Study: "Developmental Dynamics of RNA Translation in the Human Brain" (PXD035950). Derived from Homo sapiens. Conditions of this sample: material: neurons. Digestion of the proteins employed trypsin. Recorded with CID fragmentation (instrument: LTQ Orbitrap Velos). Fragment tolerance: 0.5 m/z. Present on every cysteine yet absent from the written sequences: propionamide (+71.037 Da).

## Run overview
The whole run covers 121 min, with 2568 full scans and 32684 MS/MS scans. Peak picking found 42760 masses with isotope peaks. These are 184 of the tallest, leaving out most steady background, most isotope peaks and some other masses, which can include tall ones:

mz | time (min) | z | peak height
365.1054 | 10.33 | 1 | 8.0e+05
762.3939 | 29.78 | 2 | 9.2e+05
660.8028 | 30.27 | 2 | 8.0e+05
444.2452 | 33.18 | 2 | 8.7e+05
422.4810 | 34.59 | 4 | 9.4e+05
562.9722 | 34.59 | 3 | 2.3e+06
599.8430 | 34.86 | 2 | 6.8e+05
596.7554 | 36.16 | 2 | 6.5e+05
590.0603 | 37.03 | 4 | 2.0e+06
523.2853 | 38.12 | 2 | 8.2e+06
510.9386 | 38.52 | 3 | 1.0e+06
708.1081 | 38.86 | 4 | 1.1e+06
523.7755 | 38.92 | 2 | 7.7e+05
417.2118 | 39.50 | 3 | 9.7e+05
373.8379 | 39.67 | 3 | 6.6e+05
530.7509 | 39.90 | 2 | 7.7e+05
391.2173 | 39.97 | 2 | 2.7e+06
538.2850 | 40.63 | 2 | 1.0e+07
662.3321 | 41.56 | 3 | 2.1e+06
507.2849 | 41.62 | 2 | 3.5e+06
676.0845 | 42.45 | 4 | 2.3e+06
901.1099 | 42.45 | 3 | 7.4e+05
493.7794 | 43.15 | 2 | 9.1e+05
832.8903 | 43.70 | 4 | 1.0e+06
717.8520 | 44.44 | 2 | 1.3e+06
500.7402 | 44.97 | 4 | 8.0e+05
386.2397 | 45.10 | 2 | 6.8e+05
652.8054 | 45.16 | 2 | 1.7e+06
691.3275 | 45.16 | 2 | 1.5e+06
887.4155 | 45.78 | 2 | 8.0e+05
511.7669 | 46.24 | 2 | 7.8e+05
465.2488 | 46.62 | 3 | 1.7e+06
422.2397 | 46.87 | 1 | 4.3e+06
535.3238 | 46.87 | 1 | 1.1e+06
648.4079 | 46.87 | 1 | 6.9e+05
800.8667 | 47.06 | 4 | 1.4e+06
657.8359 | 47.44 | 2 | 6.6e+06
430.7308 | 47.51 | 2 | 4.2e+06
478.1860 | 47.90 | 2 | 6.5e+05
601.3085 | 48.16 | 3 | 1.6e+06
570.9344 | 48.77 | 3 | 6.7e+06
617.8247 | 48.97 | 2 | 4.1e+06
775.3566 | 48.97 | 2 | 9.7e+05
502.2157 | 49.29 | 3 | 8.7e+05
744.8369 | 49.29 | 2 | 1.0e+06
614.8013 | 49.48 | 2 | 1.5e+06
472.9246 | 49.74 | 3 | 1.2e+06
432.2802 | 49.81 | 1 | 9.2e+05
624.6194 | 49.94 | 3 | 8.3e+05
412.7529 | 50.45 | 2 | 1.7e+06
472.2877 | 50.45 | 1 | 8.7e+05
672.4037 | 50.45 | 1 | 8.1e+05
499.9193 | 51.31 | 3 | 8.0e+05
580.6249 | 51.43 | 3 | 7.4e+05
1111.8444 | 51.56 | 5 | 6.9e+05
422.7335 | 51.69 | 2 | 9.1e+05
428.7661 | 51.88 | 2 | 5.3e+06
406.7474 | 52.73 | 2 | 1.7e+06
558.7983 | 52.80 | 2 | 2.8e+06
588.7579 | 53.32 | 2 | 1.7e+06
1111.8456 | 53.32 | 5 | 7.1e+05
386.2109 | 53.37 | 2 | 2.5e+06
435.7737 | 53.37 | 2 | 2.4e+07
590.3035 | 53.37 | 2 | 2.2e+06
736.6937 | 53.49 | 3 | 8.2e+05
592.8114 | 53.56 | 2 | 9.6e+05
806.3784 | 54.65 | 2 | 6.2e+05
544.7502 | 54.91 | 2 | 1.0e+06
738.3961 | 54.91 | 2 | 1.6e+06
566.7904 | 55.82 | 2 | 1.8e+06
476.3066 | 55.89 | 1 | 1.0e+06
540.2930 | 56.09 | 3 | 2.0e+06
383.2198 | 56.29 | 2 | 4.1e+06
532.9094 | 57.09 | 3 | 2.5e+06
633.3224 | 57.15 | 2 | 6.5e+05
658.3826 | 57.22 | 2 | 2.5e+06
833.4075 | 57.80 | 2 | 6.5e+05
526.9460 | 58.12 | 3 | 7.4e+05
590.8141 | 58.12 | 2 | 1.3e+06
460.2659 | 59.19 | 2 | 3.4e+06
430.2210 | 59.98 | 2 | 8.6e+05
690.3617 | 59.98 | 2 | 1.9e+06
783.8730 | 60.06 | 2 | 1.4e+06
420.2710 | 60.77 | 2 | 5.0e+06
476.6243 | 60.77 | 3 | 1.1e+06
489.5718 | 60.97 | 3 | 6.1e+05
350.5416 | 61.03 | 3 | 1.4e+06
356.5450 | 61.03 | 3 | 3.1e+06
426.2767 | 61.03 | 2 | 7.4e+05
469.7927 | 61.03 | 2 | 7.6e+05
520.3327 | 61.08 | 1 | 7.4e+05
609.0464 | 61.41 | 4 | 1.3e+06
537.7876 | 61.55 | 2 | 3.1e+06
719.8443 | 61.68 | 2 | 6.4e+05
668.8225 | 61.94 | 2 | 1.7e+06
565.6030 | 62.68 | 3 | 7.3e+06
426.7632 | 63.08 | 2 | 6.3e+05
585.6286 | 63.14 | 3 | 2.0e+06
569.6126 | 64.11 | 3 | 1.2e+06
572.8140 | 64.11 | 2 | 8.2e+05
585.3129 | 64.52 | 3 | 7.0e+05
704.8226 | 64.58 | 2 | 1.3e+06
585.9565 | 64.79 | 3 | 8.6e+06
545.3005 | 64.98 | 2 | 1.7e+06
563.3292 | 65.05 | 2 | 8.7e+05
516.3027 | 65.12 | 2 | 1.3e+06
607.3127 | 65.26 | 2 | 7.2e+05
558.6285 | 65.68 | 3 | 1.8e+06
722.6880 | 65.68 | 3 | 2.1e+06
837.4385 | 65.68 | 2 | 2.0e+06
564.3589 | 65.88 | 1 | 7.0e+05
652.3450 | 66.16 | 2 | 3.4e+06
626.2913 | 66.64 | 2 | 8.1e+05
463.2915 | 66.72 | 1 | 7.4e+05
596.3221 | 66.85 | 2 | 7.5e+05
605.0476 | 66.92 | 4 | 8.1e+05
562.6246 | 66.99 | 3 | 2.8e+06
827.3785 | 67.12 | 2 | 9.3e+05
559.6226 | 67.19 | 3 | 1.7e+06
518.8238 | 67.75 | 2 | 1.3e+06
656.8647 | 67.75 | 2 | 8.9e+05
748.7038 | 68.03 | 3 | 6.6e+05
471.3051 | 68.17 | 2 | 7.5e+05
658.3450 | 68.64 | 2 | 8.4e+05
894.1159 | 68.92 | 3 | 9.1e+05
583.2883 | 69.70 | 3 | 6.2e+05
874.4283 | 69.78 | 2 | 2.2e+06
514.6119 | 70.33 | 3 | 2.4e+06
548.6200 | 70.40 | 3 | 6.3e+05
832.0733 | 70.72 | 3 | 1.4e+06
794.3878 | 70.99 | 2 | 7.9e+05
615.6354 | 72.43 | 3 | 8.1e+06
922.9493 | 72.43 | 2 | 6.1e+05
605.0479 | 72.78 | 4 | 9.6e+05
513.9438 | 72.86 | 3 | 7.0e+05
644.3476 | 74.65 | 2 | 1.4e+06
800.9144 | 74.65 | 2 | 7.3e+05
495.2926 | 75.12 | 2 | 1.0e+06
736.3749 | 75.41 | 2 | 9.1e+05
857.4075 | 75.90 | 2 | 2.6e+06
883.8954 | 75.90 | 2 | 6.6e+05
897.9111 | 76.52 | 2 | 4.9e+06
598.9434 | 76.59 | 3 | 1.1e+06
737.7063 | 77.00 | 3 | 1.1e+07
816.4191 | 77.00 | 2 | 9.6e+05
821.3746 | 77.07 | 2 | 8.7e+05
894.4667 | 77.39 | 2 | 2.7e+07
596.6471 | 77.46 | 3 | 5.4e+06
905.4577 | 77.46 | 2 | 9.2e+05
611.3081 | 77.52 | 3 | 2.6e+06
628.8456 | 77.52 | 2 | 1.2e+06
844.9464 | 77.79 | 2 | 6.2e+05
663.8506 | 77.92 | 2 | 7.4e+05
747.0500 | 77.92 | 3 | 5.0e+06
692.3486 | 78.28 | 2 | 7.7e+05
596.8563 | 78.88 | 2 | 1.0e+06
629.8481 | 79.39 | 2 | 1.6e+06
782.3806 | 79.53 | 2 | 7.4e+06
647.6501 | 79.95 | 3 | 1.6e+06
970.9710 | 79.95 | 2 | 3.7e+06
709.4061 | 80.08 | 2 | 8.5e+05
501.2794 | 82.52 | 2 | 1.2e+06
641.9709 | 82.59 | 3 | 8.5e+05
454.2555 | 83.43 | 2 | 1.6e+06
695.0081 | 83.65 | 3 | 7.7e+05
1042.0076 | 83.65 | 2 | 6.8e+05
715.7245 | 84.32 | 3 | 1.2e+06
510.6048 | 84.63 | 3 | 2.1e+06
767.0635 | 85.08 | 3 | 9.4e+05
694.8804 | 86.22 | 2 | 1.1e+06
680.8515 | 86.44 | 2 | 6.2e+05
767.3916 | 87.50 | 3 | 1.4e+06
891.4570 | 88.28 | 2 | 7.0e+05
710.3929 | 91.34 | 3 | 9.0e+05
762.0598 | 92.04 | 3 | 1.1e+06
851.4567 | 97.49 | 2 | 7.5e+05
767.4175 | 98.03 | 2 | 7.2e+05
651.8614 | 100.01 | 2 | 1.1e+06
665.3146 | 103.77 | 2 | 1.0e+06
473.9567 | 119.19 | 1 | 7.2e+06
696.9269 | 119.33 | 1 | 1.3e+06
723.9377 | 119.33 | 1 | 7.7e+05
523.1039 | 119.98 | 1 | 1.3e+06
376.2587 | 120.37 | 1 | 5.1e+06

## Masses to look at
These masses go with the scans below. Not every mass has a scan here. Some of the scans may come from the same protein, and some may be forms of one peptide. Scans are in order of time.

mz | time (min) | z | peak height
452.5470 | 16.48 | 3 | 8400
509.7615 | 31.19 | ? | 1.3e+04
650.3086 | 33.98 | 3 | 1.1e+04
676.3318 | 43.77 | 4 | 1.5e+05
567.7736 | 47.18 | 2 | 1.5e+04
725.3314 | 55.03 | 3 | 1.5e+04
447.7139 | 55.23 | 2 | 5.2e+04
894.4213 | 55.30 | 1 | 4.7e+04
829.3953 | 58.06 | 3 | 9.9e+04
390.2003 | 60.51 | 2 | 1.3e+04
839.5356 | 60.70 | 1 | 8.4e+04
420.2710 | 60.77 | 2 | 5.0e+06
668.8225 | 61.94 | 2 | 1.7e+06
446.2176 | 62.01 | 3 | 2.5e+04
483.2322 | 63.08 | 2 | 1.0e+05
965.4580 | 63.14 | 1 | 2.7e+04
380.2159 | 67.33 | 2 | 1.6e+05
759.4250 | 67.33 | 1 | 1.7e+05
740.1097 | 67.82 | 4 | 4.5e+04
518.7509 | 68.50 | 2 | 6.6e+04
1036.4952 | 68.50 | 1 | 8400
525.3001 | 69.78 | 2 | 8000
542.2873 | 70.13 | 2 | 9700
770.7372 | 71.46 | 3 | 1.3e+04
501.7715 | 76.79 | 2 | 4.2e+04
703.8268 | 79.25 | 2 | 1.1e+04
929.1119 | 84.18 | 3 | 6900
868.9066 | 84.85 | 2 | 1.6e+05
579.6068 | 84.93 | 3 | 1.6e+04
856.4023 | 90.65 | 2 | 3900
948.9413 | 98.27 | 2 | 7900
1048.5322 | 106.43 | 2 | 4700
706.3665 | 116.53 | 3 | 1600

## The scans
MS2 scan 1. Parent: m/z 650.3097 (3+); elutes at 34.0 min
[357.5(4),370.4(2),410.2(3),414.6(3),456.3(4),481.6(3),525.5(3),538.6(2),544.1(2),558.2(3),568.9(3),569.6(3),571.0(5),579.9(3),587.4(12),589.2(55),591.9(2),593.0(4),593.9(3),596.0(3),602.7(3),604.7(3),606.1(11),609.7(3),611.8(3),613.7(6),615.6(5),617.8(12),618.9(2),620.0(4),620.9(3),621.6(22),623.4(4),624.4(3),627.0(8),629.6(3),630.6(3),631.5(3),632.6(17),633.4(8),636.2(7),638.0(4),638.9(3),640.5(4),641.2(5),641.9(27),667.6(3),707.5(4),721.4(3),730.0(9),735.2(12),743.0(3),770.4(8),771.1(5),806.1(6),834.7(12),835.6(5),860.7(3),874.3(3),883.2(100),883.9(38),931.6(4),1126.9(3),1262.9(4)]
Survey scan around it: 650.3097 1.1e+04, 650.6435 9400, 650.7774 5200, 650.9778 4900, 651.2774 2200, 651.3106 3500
Peak identities:
641.9 → y13 2+
735.2 → y15 2+
770.4 → y16 2+
806.1 → y17 2+
834.7 → y18 2+
883.2 → y19 2+
589.2 → y19 3+
931.6 → y20 2+
621.6 → y20 3+
410.2 → b5
Plausible peptides:
* SPPGAAGEGPGGADDEGPVRR (0.99)
Protein: Protein phosphatase 1 regulatory subunit 14B (PPP1R14B, Q96C90)

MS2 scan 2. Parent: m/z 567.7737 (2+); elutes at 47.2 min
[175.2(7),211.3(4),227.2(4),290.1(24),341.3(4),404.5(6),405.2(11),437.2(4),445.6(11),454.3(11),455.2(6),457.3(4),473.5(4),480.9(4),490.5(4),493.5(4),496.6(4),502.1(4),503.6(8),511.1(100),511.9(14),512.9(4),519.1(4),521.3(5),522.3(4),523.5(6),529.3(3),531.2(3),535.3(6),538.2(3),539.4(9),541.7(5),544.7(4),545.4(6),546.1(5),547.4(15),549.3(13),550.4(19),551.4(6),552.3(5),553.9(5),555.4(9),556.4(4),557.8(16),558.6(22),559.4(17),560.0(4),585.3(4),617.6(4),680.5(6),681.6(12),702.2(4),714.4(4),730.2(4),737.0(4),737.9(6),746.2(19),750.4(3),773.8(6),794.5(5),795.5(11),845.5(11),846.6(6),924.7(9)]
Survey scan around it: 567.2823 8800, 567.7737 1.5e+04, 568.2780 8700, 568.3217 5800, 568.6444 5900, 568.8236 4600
Peak identities:
175.2 → y1
290.1 → y2
405.2 → y3
681.6 → y5
795.5 → y6
924.7 → y7
511.1 → y8 2+
211.3 → b2
454.3 → b4
845.5 → b7
437.2 → b4-NH3
549.3 → b5-H2O
539.4 → a5
550.4 → b5-NH3 or y4-H2O
558.6 → precursor-H2O 2+
846.6 → b7 isotope
Plausible peptides:
* LPENLYN[Deamidated]DR (0.90)
* LPEN[Deamidated]LYNDR (0.05)
Protein: Cytochrome b-c1 complex subunit 7 (UQCRB, P14927)

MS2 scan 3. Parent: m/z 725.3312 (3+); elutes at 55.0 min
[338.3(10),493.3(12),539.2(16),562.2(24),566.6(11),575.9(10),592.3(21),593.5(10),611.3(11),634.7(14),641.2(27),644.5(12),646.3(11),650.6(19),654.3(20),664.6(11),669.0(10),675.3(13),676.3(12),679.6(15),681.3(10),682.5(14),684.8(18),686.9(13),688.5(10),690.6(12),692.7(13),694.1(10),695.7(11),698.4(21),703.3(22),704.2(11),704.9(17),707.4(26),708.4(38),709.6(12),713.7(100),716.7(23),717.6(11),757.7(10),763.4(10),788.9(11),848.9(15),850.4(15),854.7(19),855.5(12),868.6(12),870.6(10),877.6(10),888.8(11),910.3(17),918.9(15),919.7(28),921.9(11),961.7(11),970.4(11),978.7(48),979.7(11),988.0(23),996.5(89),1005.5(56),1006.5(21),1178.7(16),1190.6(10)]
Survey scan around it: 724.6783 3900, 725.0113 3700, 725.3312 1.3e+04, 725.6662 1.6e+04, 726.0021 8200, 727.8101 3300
Peak identities:
996.5 → y9
1178.7 → b10
854.7 → b15 2+
918.9 → b16 2+
562.2 → y5-H2O
978.7 → y17-H2O 2+
Plausible peptides:
* VTDYAEEKEIQSSNLETAM[Oxidation] (0.25)
Protein: Huntingtin-interacting protein K (HYPK, Q9NX55), if the peptide is right

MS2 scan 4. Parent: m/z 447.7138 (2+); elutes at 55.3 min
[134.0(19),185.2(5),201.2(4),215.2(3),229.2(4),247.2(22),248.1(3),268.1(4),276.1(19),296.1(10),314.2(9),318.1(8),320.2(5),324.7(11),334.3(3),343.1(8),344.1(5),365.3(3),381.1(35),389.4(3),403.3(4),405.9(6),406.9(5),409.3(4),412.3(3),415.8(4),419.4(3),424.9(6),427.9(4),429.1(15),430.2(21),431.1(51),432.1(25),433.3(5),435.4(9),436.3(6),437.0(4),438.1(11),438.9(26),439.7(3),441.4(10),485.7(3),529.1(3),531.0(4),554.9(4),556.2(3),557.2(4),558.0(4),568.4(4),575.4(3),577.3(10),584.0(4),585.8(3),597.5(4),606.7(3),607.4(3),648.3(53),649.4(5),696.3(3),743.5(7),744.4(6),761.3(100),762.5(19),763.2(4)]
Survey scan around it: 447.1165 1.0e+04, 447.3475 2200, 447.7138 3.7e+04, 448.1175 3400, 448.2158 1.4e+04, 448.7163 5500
Peak identities:
134.0 → y1
247.2 → y2
318.1 → y3
320.2 → b3
577.3 → b5
648.3 → b6
761.3 → b7
229.2 → y2-H2O
429.1 → y4-H2O
557.2 → y5-H2O
430.2 → b4-H2O
743.5 → b7-H2O
438.9 → precursor-H2O 2+
649.4 → b6 isotope
762.5 → b7 isotope
Plausible peptides:
* TAFQEALD (0.95)
Protein: Thioredoxin (TXN, P10599)

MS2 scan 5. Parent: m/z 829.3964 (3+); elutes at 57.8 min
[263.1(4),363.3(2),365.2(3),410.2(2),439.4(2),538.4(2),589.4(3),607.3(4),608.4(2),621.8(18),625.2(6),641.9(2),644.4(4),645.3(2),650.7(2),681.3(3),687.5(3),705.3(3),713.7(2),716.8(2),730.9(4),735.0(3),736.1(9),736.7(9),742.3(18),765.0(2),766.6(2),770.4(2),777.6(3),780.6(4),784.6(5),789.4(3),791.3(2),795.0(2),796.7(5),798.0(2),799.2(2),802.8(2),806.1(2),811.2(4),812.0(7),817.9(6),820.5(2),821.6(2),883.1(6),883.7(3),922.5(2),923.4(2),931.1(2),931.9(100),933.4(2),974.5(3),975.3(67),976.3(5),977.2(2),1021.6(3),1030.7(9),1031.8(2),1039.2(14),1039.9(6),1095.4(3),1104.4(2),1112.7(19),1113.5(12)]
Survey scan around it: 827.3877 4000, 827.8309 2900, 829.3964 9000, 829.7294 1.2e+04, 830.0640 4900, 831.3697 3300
Against scan 1, this peptide measures about 537.26 Da heavier. The peaks in common include that scan's y13 2+, y15 2+, y17 2+, y19 2+ and y20 2+. Moved by the same mass, divided by the ion's charge: that scan's y16 2+ to 1039.2 (y22 2+ here).
Peak identities:
641.9 → y13 2+
735.0 → y15 2+
806.1 → y17 2+
883.1 → y19 2+
931.9 → y20 2+
975.3 → y21 2+
1039.2 → y22 2+
1112.7 → y23 2+
742.3 → y23 3+
263.1 → b2
625.2 → b5
736.7 → b16 2+
607.3 → b5-H2O
705.3 → b6-NH3
Plausible peptides:
* VYFQSPPGAAGEGPGGADDEGPVRR (0.90)
Protein: Protein phosphatase 1 regulatory subunit 14B (PPP1R14B, Q96C90)

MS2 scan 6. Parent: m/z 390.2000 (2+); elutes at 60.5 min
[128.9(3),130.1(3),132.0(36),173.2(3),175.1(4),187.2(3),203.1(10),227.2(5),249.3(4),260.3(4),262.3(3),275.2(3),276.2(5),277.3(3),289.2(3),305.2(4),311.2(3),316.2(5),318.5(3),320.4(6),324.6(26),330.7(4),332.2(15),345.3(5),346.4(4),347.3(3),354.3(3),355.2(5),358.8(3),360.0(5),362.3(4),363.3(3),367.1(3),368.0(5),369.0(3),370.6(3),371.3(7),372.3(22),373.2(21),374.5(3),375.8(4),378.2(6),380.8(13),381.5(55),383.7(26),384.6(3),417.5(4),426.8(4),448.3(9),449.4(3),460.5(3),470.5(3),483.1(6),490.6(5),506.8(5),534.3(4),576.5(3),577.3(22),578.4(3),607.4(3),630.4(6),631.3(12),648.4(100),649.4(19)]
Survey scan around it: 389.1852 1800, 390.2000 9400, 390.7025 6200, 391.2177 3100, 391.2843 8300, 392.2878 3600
Against scan 4, this peptide measures about 115.03 Da lighter. Recurring here: that scan's b5 and b6. Shifted by that mass: that scan's y2 to 132.0 (y1 here), y3 to 203.1 (y2 here).
Peak identities:
132.0 → y1
203.1 → y2
332.2 → y3
607.4 → y5
173.2 → b2
448.3 → b4
577.3 → b5
648.4 → b6
630.4 → b6-H2O
631.3 → b6-NH3
381.5 → precursor-H2O 2+
449.4 → b4 isotope
578.4 → b5 isotope
649.4 → b6 isotope
Plausible peptides:
* TAFQEAL (0.95)
Protein: Thioredoxin (TXN, P10599)

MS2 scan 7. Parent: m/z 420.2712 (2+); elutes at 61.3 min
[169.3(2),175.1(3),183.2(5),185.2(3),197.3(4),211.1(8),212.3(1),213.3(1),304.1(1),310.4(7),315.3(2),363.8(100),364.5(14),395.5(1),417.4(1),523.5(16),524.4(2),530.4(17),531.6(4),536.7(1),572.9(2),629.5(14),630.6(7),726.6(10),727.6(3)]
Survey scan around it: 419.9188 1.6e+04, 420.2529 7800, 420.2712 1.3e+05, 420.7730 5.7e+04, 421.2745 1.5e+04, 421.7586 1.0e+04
Peak identities:
175.1 → y1
417.4 → y3
530.4 → y4
629.5 → y5
726.6 → y6
363.8 → y6 2+
211.1 → b2
310.4 → b3
183.2 → a2
531.6 → y4 isotope
630.6 → y5 isotope
727.6 → y6 isotope
Plausible peptides:
* IPVIIER (0.99)
Protein: Microtubule-associated protein 1 light chain 3 alpha (MAP1LC3A, Q9H492) (or a close relative)

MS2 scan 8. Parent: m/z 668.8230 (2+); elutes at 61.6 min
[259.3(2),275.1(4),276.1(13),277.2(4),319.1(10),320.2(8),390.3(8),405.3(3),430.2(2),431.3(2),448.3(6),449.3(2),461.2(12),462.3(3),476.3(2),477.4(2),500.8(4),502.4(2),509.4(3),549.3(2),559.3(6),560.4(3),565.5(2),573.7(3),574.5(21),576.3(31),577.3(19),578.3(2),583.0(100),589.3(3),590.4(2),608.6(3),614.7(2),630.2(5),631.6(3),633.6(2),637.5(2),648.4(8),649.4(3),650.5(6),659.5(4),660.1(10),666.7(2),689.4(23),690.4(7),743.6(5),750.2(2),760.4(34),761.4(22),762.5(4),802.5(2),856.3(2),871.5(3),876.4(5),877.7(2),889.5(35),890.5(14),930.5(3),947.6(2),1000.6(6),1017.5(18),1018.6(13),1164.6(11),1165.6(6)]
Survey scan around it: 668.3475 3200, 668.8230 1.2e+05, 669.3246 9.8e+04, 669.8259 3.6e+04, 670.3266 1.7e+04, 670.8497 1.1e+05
Against scan 4, the neutral mass is about 442.22 Da heavier. Recurring here: that scan's b3, b5 and b6. Moved by the same mass: that scan's y1 to 576.3 (y6 here), y2 to 689.4 (y7 here), y3 to 760.4 (y8 here).
Peak identities:
319.1 → y3
390.3 → y4
461.2 → y5
576.3 → y6
689.4 → y7
760.4 → y8
889.5 → y9
1017.5 → y10
509.4 → y10 2+
1164.6 → y11
583.0 → y11 2+
320.2 → b3
448.3 → b4
577.3 → b5
648.4 → b6
876.4 → b8
871.5 → y9-H2O
431.3 → b4-NH3
630.2 → b6-H2O
930.5 → b9-NH3
660.1 → precursor-H2O 2+
449.3 → b4 isotope
462.3 → y5 isotope
578.3 → b5 isotope
649.4 → b6 isotope
690.4 → y7 isotope
890.5 → y9 isotope
1165.6 → y11 isotope
Plausible peptides:
* TAFQEALDAAGDK (0.99)
Protein: Thioredoxin (TXN, P10599)

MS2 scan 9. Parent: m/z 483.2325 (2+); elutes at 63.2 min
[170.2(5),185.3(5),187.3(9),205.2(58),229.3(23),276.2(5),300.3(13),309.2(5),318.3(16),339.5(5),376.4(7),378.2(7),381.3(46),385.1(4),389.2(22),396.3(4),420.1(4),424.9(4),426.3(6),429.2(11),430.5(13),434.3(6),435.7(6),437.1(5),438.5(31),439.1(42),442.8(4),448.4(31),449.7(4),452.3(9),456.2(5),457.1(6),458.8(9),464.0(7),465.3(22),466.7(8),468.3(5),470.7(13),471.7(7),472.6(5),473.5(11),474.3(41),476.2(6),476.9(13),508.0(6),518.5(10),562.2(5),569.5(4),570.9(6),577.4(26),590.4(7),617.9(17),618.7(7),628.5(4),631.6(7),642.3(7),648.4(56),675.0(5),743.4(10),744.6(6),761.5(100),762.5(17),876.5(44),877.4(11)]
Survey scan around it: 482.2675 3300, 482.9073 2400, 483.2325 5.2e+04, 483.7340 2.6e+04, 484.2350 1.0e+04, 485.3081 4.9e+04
Compared with scan 4, this peptide measures about 71.04 Da heavier. The peaks in common include scan 4's b5, b6 and b7. Shifted by that mass: scan 4's y1 to 205.2 (y2 here), y2 to 318.3 (y3 here), y3 to 389.2 (y4 here).
Peak identities:
205.2 → y2
318.3 → y3
389.2 → y4
518.5 → y5
448.4 → b4
577.4 → b5
648.4 → b6
761.5 → b7
876.5 → b8
187.3 → y2-H2O
300.3 → y3-H2O
628.5 → y6-H2O
743.4 → b7-H2O
474.3 → precursor-H2O 2+
762.5 → b7 isotope
877.4 → b8 isotope
Plausible peptides:
* TAFQEALDA (0.99)
Protein: Thioredoxin (TXN, P10599)

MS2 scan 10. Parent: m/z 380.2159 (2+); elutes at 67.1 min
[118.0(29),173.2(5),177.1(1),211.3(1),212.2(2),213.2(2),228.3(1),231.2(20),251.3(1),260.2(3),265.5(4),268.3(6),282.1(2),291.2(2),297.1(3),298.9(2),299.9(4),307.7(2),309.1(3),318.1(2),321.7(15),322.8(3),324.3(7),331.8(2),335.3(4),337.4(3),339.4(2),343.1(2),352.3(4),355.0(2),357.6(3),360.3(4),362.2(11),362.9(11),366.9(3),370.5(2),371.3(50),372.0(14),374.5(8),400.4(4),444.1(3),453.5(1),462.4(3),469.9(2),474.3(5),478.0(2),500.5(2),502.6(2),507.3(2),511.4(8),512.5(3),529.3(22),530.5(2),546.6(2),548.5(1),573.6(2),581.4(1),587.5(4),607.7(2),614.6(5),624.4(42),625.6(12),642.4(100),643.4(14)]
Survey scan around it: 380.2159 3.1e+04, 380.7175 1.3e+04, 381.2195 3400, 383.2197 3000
Peak identities:
118.0 → y1
231.2 → y2
360.3 → y3
474.3 → y4
587.5 → y5
173.2 → b2
400.4 → b4
529.3 → b5
642.4 → b6
268.3 → b3-H2O
511.4 → b5-H2O
624.4 → b6-H2O
371.3 → precursor-H2O 2+
512.5 → b5-H2O isotope
530.5 → b5 isotope
643.4 → b6 isotope
Plausible peptides:
* ATINELV (0.99)
Protein: Thioredoxin (TXN, P10599) (or a close relative)

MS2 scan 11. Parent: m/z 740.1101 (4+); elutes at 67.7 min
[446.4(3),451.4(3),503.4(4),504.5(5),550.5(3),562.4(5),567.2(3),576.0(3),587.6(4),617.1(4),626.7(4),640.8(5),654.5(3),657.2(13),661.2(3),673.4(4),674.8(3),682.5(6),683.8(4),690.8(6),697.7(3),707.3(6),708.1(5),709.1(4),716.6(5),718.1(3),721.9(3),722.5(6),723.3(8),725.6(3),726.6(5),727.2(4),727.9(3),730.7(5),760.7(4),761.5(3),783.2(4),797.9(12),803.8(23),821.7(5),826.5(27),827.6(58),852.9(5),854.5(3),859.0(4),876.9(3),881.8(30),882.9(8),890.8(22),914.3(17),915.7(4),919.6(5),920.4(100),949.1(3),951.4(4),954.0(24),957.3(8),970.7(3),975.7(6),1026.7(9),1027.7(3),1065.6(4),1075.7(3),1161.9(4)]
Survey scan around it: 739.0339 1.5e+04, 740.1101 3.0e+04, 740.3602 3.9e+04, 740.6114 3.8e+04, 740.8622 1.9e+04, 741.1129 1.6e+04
Peak identities:
446.4 → y3
826.5 → y15 2+
890.8 → y16 2+
803.8 → y21 3+
827.6 → y22 3+
1065.6 → b9
797.9 → b14 2+
Plausible peptides:
* VTDYAEEKEIQSSNLETAM[Oxidation]SVIGDRR (0.99)
Protein: Huntingtin-interacting protein K (HYPK, Q9NX55)

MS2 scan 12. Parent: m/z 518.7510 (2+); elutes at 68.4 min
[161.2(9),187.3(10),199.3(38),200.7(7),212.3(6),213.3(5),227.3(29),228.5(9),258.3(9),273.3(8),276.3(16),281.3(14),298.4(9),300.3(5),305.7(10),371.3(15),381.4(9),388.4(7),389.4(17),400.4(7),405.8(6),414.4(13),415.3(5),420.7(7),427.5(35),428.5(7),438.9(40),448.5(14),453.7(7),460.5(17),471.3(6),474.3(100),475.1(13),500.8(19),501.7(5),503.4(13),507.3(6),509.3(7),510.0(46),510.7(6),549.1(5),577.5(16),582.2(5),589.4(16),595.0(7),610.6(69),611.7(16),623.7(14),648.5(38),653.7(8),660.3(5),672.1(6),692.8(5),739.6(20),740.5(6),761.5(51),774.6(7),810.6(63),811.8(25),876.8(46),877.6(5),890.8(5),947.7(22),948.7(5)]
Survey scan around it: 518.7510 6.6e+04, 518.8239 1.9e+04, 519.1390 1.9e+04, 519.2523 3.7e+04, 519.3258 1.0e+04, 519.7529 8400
Compared with scan 9, the neutral mass is about 71.04 Da heavier. Shared peaks include that scan's b4, b5, b6, b7 and b8. Shifted by that mass: scan 9's y2 to 276.3 (y3 here), y3 to 389.4 (y4 here), y4 to 460.5 (y5 here), y5 to 589.4 (y6 here).
Peak identities:
161.2 → y2
276.3 → y3
389.4 → y4
460.5 → y5
589.4 → y6
448.5 → b4
577.5 → b5
648.5 → b6
761.5 → b7
876.8 → b8
947.7 → b9
258.3 → y3-H2O
371.3 → y4-H2O
510.0 → precursor-H2O 2+
877.6 → b8 isotope
948.7 → b9 isotope
Plausible peptides:
* TAFQEALDAA (0.99)
Protein: Thioredoxin (TXN, P10599)

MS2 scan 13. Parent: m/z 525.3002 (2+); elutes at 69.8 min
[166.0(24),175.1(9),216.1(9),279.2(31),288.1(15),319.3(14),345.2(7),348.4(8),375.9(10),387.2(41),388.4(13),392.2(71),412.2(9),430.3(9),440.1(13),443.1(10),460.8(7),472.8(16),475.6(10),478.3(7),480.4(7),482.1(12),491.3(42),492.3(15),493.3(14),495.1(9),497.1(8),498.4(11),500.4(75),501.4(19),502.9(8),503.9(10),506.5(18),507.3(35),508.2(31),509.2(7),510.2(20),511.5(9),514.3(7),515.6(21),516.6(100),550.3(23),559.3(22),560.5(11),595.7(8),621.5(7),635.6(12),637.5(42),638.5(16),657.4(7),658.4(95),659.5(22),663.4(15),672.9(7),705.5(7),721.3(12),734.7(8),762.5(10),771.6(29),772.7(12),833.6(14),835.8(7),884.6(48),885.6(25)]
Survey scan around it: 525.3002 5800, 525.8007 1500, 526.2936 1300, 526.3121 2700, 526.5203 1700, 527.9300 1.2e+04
Peak identities:
166.0 → y1
279.2 → y2
392.2 → y3
491.3 → y4
705.5 → y6
833.6 → y7
345.2 → b3
559.3 → b5
658.4 → b6
771.6 → b7
884.6 → b8
516.6 → precursor-H2O 2+
492.3 → y4 isotope
659.5 → b6 isotope
772.7 → b7 isotope
885.6 → b8 isotope
Plausible peptides:
* TDKTLVLLM[Oxidation] (0.99)
Protein: Profilin-1 (PFN1, P07737)

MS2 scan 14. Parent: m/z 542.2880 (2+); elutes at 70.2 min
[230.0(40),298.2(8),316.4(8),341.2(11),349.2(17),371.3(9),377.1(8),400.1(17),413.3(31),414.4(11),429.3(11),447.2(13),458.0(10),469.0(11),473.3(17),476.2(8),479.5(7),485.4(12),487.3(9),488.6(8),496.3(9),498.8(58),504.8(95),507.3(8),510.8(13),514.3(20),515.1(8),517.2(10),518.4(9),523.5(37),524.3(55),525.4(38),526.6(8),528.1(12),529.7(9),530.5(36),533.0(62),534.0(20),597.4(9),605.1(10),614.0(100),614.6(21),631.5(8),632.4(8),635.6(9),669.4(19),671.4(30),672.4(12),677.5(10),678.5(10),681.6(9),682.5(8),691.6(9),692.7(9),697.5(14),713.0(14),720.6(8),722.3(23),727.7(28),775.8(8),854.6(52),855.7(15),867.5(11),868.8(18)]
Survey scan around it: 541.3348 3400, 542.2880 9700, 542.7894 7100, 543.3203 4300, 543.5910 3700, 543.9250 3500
Peak identities:
230.0 → y2
400.1 → y4
487.3 → y5
671.4 → y7
298.2 → b3
413.3 → b4
597.4 → b6
854.6 → b9
533.0 → precursor-H2O 2+
414.4 → b4 isotope
672.4 → y7 isotope
855.7 → b9 isotope
Plausible peptides:
* ALIDPSSGLPN (0.99)
Protein: Proteasome inhibitor PI31 subunit (PSMF1, Q92530)

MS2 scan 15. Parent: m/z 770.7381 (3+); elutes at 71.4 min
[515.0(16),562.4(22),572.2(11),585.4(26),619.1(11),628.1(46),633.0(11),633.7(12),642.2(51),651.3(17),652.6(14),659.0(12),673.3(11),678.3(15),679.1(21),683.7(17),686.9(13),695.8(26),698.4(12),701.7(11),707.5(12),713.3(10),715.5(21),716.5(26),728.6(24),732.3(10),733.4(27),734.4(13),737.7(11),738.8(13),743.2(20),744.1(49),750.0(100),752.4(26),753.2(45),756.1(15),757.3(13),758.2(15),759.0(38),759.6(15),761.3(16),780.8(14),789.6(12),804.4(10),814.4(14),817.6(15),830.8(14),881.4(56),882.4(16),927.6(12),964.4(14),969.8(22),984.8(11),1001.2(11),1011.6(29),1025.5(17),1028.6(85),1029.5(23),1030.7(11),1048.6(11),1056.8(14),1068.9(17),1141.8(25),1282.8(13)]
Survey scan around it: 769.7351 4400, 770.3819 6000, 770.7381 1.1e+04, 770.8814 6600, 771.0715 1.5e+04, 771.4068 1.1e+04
Peak identities:
651.3 → y5
881.4 → y7
1028.6 → y8
628.1 → y10 2+
927.6 → b8
585.4 → b10 2+
1282.8 → b11
642.2 → b11 2+
715.5 → b12 2+
830.8 → b14 2+
1068.9 → b18 2+
882.4 → y7 isotope
1029.5 → y8 isotope
Plausible peptides:
* VTIKKEDLELIM[Oxidation]TEM[Oxidation]EISR (0.99)
Protein: Huntingtin-interacting protein K (HYPK, Q9NX55)

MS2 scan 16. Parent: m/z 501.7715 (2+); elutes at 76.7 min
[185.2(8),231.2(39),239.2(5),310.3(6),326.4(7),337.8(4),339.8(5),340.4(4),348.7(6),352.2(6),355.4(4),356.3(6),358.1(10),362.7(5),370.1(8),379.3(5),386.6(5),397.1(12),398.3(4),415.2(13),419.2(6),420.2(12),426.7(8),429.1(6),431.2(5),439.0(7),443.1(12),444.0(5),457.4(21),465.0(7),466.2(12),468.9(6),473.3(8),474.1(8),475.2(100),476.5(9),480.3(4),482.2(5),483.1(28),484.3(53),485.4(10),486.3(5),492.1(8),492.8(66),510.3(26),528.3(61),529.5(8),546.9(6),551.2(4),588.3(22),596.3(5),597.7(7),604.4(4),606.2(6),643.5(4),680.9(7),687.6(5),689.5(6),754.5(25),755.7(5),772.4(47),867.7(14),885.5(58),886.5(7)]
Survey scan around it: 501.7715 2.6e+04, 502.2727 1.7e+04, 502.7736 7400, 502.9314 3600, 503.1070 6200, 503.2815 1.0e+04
Compared with scan 10, this peptide measures about 243.11 Da heavier. The peaks in common include that scan's y2. Moved by the same mass: scan 10's b5 to 772.4 (b7 here), b6 to 885.5 (b8 here).
Peak identities:
231.2 → y2
475.2 → y4
588.3 → y5
415.2 → b4
528.3 → b5
772.4 → b7
885.5 → b8
510.3 → b5-H2O
492.8 → precursor-H2O 2+
529.5 → b5 isotope
886.5 → b8 isotope
Plausible peptides:
* LEATIN[Deamidated]ELV (0.98)
Protein: Thioredoxin (TXN, P10599)

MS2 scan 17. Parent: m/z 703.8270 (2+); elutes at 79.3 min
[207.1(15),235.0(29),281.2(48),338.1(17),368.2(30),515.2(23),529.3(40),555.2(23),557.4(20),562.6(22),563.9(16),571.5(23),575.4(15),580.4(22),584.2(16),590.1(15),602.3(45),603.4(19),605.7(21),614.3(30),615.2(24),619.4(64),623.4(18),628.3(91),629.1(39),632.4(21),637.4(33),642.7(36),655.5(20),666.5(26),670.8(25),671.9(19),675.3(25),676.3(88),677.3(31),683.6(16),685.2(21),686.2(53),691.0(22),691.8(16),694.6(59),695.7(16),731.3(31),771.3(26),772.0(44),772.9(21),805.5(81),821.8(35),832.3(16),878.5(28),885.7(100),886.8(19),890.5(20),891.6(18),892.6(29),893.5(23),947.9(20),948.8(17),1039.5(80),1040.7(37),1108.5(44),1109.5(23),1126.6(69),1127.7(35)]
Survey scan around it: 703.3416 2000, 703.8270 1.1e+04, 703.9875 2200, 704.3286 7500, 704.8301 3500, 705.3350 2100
Peak identities:
281.2 → y2
368.2 → y3
515.2 → y4
602.3 → y5
731.3 → y6
878.5 → y7
1108.5 → y9
529.3 → b5
676.3 → b6
805.5 → b7
892.6 → b8
1039.5 → b9
1126.6 → b10
637.4 → b11 2+
584.2 → y5-H2O
694.6 → precursor-H2O 2+
603.4 → y5 isotope
677.3 → b6 isotope
1040.7 → b9 isotope
1109.5 → y9 isotope
1127.7 → b10 isotope
Plausible peptides:
* KVATEFESFSFD (0.99)
Protein: Caspase-3 (CASP3, P42574)

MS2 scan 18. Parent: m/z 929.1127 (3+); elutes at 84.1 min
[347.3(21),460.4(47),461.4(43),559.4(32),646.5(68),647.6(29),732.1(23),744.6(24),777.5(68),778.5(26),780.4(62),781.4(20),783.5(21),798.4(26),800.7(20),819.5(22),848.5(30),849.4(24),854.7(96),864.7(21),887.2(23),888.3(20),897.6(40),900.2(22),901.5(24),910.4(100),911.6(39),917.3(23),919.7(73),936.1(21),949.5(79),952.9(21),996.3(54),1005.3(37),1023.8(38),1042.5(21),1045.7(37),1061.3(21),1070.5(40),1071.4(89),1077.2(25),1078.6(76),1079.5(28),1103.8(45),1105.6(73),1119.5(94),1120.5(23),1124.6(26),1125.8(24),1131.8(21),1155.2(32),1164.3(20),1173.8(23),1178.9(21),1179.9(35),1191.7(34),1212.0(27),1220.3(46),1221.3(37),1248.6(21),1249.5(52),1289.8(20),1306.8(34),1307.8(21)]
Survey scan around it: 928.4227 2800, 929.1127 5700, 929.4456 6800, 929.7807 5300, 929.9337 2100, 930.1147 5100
Peak identities:
347.3 → y3
460.4 → y4
559.4 → y5
646.5 → y6
777.5 → y7
848.5 → y8
949.5 → y9
1078.6 → y10
1191.7 → y11
854.7 → b15 2+
1005.3 → b18 2+
1070.5 → b19 2+
1220.3 → b22 2+
1248.6 → b23 2+
647.6 → y6 isotope
778.5 → y7 isotope
1079.5 → y10 isotope
Plausible peptides:
* VTDYAEEKEIQSSNLETAMSVIGDR (0.99)
Protein: Huntingtin-interacting protein K (HYPK, Q9NX55)

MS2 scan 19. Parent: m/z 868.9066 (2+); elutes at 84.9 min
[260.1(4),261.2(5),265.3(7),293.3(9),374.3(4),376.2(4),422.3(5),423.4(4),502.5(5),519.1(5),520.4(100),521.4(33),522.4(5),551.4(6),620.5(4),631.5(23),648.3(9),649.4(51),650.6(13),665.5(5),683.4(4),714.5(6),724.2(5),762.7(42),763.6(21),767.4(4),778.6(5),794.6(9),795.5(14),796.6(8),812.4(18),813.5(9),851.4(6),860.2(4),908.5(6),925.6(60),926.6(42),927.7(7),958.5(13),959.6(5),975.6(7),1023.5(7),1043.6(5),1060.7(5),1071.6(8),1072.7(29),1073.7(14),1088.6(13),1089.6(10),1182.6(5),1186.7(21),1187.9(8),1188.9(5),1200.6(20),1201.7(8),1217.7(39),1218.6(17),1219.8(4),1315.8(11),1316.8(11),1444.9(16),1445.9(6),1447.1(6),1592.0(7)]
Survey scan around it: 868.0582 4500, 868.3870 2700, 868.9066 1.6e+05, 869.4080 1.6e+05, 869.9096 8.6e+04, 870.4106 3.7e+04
Peak identities:
423.4 → y3
520.4 → y4
649.4 → y5
762.7 → y6
925.6 → y7
1072.7 → y8
1186.7 → y9
1315.8 → y10
1444.9 → y11
293.3 → b2
422.3 → b3
551.4 → b4
665.5 → b5
812.4 → b6
975.6 → b7
1088.6 → b8
1217.7 → b9
502.5 → y4-H2O
631.5 → y5-H2O
908.5 → y7-NH3
648.3 → b5-NH3
795.5 → b6-NH3
958.5 → b7-NH3
1071.6 → b8-NH3
1200.6 → b9-NH3
265.3 → a2
860.2 → precursor-H2O 2+
521.4 → y4 isotope
650.6 → y5 isotope
763.6 → y6 isotope
796.6 → b6-NH3 isotope
813.5 → b6 isotope
926.6 → y7 isotope
959.6 → b7-NH3 isotope
1073.7 → y8 isotope
1089.6 → b8 isotope
1187.9 → y9 isotope
1201.7 → b9-NH3 isotope
1218.6 → b9 isotope
1316.8 → y10 isotope
1445.9 → y11 isotope
Plausible peptides:
* YEEENFYLEPYLK (0.99)
Protein: Cytochrome b-c1 complex subunit 7 (UQCRB, P14927)

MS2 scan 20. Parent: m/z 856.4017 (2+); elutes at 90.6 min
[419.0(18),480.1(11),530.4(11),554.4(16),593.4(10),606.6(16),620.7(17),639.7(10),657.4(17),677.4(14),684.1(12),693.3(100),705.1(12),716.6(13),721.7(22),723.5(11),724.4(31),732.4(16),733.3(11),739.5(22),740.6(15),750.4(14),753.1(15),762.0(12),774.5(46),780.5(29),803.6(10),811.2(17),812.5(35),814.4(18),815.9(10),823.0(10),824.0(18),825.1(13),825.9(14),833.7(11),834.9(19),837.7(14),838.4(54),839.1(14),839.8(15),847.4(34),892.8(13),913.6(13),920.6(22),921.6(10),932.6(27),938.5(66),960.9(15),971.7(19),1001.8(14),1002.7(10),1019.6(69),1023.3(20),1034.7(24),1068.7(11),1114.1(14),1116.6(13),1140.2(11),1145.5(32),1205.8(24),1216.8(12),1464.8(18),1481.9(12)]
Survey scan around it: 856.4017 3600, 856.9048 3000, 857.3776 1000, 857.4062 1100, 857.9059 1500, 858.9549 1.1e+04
Peak identities:
693.3 → y7
780.5 → y8
938.5 → y10
1205.8 → y13
774.5 → b7
932.6 → b9
1019.6 → b10
1116.6 → b11
1481.9 → b15
1464.8 → b15-NH3
847.4 → precursor-H2O 2+
Plausible peptides:
* FDPFGPIGTSPPGPNPD (0.90)
Protein: Proteasome inhibitor PI31 subunit (PSMF1, Q92530)

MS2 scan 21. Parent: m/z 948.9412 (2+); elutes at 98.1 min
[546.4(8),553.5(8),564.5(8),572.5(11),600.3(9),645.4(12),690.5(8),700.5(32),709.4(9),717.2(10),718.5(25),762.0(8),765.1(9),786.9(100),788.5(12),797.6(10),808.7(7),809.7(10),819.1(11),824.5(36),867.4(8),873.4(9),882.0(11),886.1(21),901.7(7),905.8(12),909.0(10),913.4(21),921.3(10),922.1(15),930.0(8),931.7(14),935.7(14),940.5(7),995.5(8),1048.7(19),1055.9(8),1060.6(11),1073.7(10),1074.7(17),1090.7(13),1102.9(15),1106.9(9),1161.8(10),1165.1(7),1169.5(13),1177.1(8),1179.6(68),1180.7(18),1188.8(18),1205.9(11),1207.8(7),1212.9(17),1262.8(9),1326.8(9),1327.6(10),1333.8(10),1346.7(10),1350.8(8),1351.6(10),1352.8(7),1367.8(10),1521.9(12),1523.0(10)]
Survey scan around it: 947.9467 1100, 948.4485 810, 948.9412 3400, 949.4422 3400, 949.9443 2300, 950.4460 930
Peak identities:
546.4 → y5
709.4 → y6
824.5 → y7
1179.6 → y10
1326.8 → y11
718.5 → b7
1073.7 → b10
1188.8 → b11
1351.6 → b12
1521.9 → b14
553.5 → b6-H2O
700.5 → b7-H2O
797.6 → b8-H2O
1333.8 → b12-H2O
690.5 → a7
1180.7 → y10 isotope
1352.8 → b12 isotope
1523.0 → b14 isotope
Plausible peptides:
* VVTVGDFPEEDYGLDEI (0.90)
Protein: Tubulin-folding cofactor B (TBCB, Q99426)

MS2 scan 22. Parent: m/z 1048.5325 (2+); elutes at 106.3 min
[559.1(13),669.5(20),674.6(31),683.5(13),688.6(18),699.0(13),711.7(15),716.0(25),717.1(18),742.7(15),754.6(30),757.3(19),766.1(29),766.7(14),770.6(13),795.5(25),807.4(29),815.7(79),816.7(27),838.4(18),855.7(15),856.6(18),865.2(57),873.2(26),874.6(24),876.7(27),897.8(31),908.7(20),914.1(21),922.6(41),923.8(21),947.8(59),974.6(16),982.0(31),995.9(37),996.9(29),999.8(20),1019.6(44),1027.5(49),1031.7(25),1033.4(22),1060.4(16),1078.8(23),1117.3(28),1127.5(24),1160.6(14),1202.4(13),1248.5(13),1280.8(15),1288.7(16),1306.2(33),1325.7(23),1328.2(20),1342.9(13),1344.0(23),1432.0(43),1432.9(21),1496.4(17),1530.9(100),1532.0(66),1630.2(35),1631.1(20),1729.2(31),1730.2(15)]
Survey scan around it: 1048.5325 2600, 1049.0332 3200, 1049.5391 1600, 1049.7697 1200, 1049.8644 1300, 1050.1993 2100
Peak identities:
1078.8 → y10
876.7 → b8
947.8 → b9
1432.0 → b14
1530.9 → b15
1630.2 → b16
815.7 → b16 2+
1729.2 → b17
865.2 → b17 2+
1432.9 → b14 isotope
1532.0 → b15 isotope
1631.1 → b16 isotope
1730.2 → b17 isotope
Plausible peptides:
* TAFQEALDAAGDKLVVVDFS (0.45)
Protein: Thioredoxin (TXN, P10599), if the peptide is right

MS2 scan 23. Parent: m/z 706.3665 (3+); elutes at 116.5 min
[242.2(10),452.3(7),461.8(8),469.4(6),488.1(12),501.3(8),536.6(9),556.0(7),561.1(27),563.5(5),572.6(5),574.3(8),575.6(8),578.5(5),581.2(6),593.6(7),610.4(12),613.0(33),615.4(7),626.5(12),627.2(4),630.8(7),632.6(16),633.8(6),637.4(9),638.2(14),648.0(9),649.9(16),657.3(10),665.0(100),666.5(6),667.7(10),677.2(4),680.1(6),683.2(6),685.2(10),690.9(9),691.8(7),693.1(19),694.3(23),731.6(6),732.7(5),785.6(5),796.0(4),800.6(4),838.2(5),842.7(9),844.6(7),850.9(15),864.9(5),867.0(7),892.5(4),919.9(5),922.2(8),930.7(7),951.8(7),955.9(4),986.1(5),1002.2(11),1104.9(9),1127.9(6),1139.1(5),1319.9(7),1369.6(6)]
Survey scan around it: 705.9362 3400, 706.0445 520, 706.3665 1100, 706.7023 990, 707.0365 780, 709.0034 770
Peak identities:
632.6 → y5
731.6 → y6
844.6 → y7
1104.9 → y9
626.5 → y10 2+
242.2 → b2
469.4 → b4
667.7 → b6
581.2 → b10 2+
637.4 → b11 2+
694.3 → b12 2+
864.9 → b15 2+
501.3 → y4-NH3
615.4 → y5-NH3
685.2 → b12-H2O 2+
Plausible peptides:
* LQLNPTQAFFLLVNQHSM[Oxidation] (0.99)
Protein: Microtubule-associated protein 1 light chain 3 alpha (MAP1LC3A, Q9H492)

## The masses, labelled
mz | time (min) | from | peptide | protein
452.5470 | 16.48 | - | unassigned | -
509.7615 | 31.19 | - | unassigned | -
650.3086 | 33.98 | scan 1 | SPPGAAGEGPGGADDEGPVRR | PPP1R14B
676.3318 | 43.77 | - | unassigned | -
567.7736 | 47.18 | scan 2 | LPENLYN[Deamidated]DR (site uncertain) | UQCRB
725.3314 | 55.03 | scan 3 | VTDYAEEKEIQSSNLETAM[Oxidation] (only a guess) | HYPK, if the peptide is right
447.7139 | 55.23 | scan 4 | TAFQEALD | TXN
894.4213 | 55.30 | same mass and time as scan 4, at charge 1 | TAFQEALD | TXN
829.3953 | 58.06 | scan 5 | VYFQSPPGAAGEGPGGADDEGPVRR | PPP1R14B
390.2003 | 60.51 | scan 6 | TAFQEAL | TXN
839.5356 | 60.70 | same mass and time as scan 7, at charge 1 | IPVIIER | MAP1LC3A (or a close relative)
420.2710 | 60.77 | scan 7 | IPVIIER | MAP1LC3A (or a close relative)
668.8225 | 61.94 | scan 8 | TAFQEALDAAGDK | TXN
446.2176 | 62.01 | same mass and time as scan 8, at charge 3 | TAFQEALDAAGDK | TXN
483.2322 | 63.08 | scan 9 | TAFQEALDA | TXN
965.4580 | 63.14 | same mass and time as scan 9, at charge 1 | TAFQEALDA | TXN
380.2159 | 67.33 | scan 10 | ATINELV | TXN (or a close relative)
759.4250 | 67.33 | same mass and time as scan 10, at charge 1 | ATINELV | TXN (or a close relative)
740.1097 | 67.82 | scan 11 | VTDYAEEKEIQSSNLETAM[Oxidation]SVIGDRR | HYPK
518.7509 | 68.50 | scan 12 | TAFQEALDAA | TXN
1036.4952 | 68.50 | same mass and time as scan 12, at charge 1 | TAFQEALDAA | TXN
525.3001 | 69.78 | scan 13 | TDKTLVLLM[Oxidation] | PFN1
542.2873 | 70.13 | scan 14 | ALIDPSSGLPN | PSMF1
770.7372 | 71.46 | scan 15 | VTIKKEDLELIM[Oxidation]TEM[Oxidation]EISR | HYPK
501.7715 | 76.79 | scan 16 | LEATIN[Deamidated]ELV | TXN
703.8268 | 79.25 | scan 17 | KVATEFESFSFD | CASP3
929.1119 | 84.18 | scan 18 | VTDYAEEKEIQSSNLETAMSVIGDR | HYPK
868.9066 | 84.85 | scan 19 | YEEENFYLEPYLK | UQCRB
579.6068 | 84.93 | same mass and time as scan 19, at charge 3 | YEEENFYLEPYLK | UQCRB
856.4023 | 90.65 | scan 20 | FDPFGPIGTSPPGPNPD | PSMF1
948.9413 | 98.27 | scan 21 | VVTVGDFPEEDYGLDEI | TBCB
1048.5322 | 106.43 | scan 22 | TAFQEALDAAGDKLVVVDFS (only a guess) | TXN, if the peptide is right
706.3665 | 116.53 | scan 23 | LQLNPTQAFFLLVNQHSM[Oxidation] | MAP1LC3A

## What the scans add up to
- Scans 1 and 5: 2 peptides of Protein phosphatase 1 regulatory subunit 14B (PPP1R14B, Q96C90). These scans cover residues 28-52 of its 147 residues.
- Scans 2 and 19: 2 peptides of Cytochrome b-c1 complex subunit 7 (UQCRB, P14927). These scans cover residues 51-59 and 84-96 of its 111 residues.
- Scans 4, 6, 8, 9, 10, 12 and 16: 7 peptides of Thioredoxin (TXN, P10599). These scans cover residues 9-21 and 97-105 of its 105 residues. 1 of the peptides could also come from a close relative. Scan 22 may belong here too.
- Scans 7 and 23: 2 peptides of Microtubule-associated protein 1 light chain 3 alpha (MAP1LC3A, Q9H492). These scans cover residues 31-37 and 71-88 of its 121 residues. 1 of the peptides could also come from a close relative.
- Scans 11, 15 and 18: 3 peptides of Huntingtin-interacting protein K (HYPK, Q9NX55). These scans cover residues 38-63 and 80-98 of its 121 residues. Scan 3 may belong here too.
- Scans 14 and 20: 2 peptides of Proteasome inhibitor PI31 subunit (PSMF1, Q92530). These scans cover residues 220-230 and 243-259 of its 271 residues.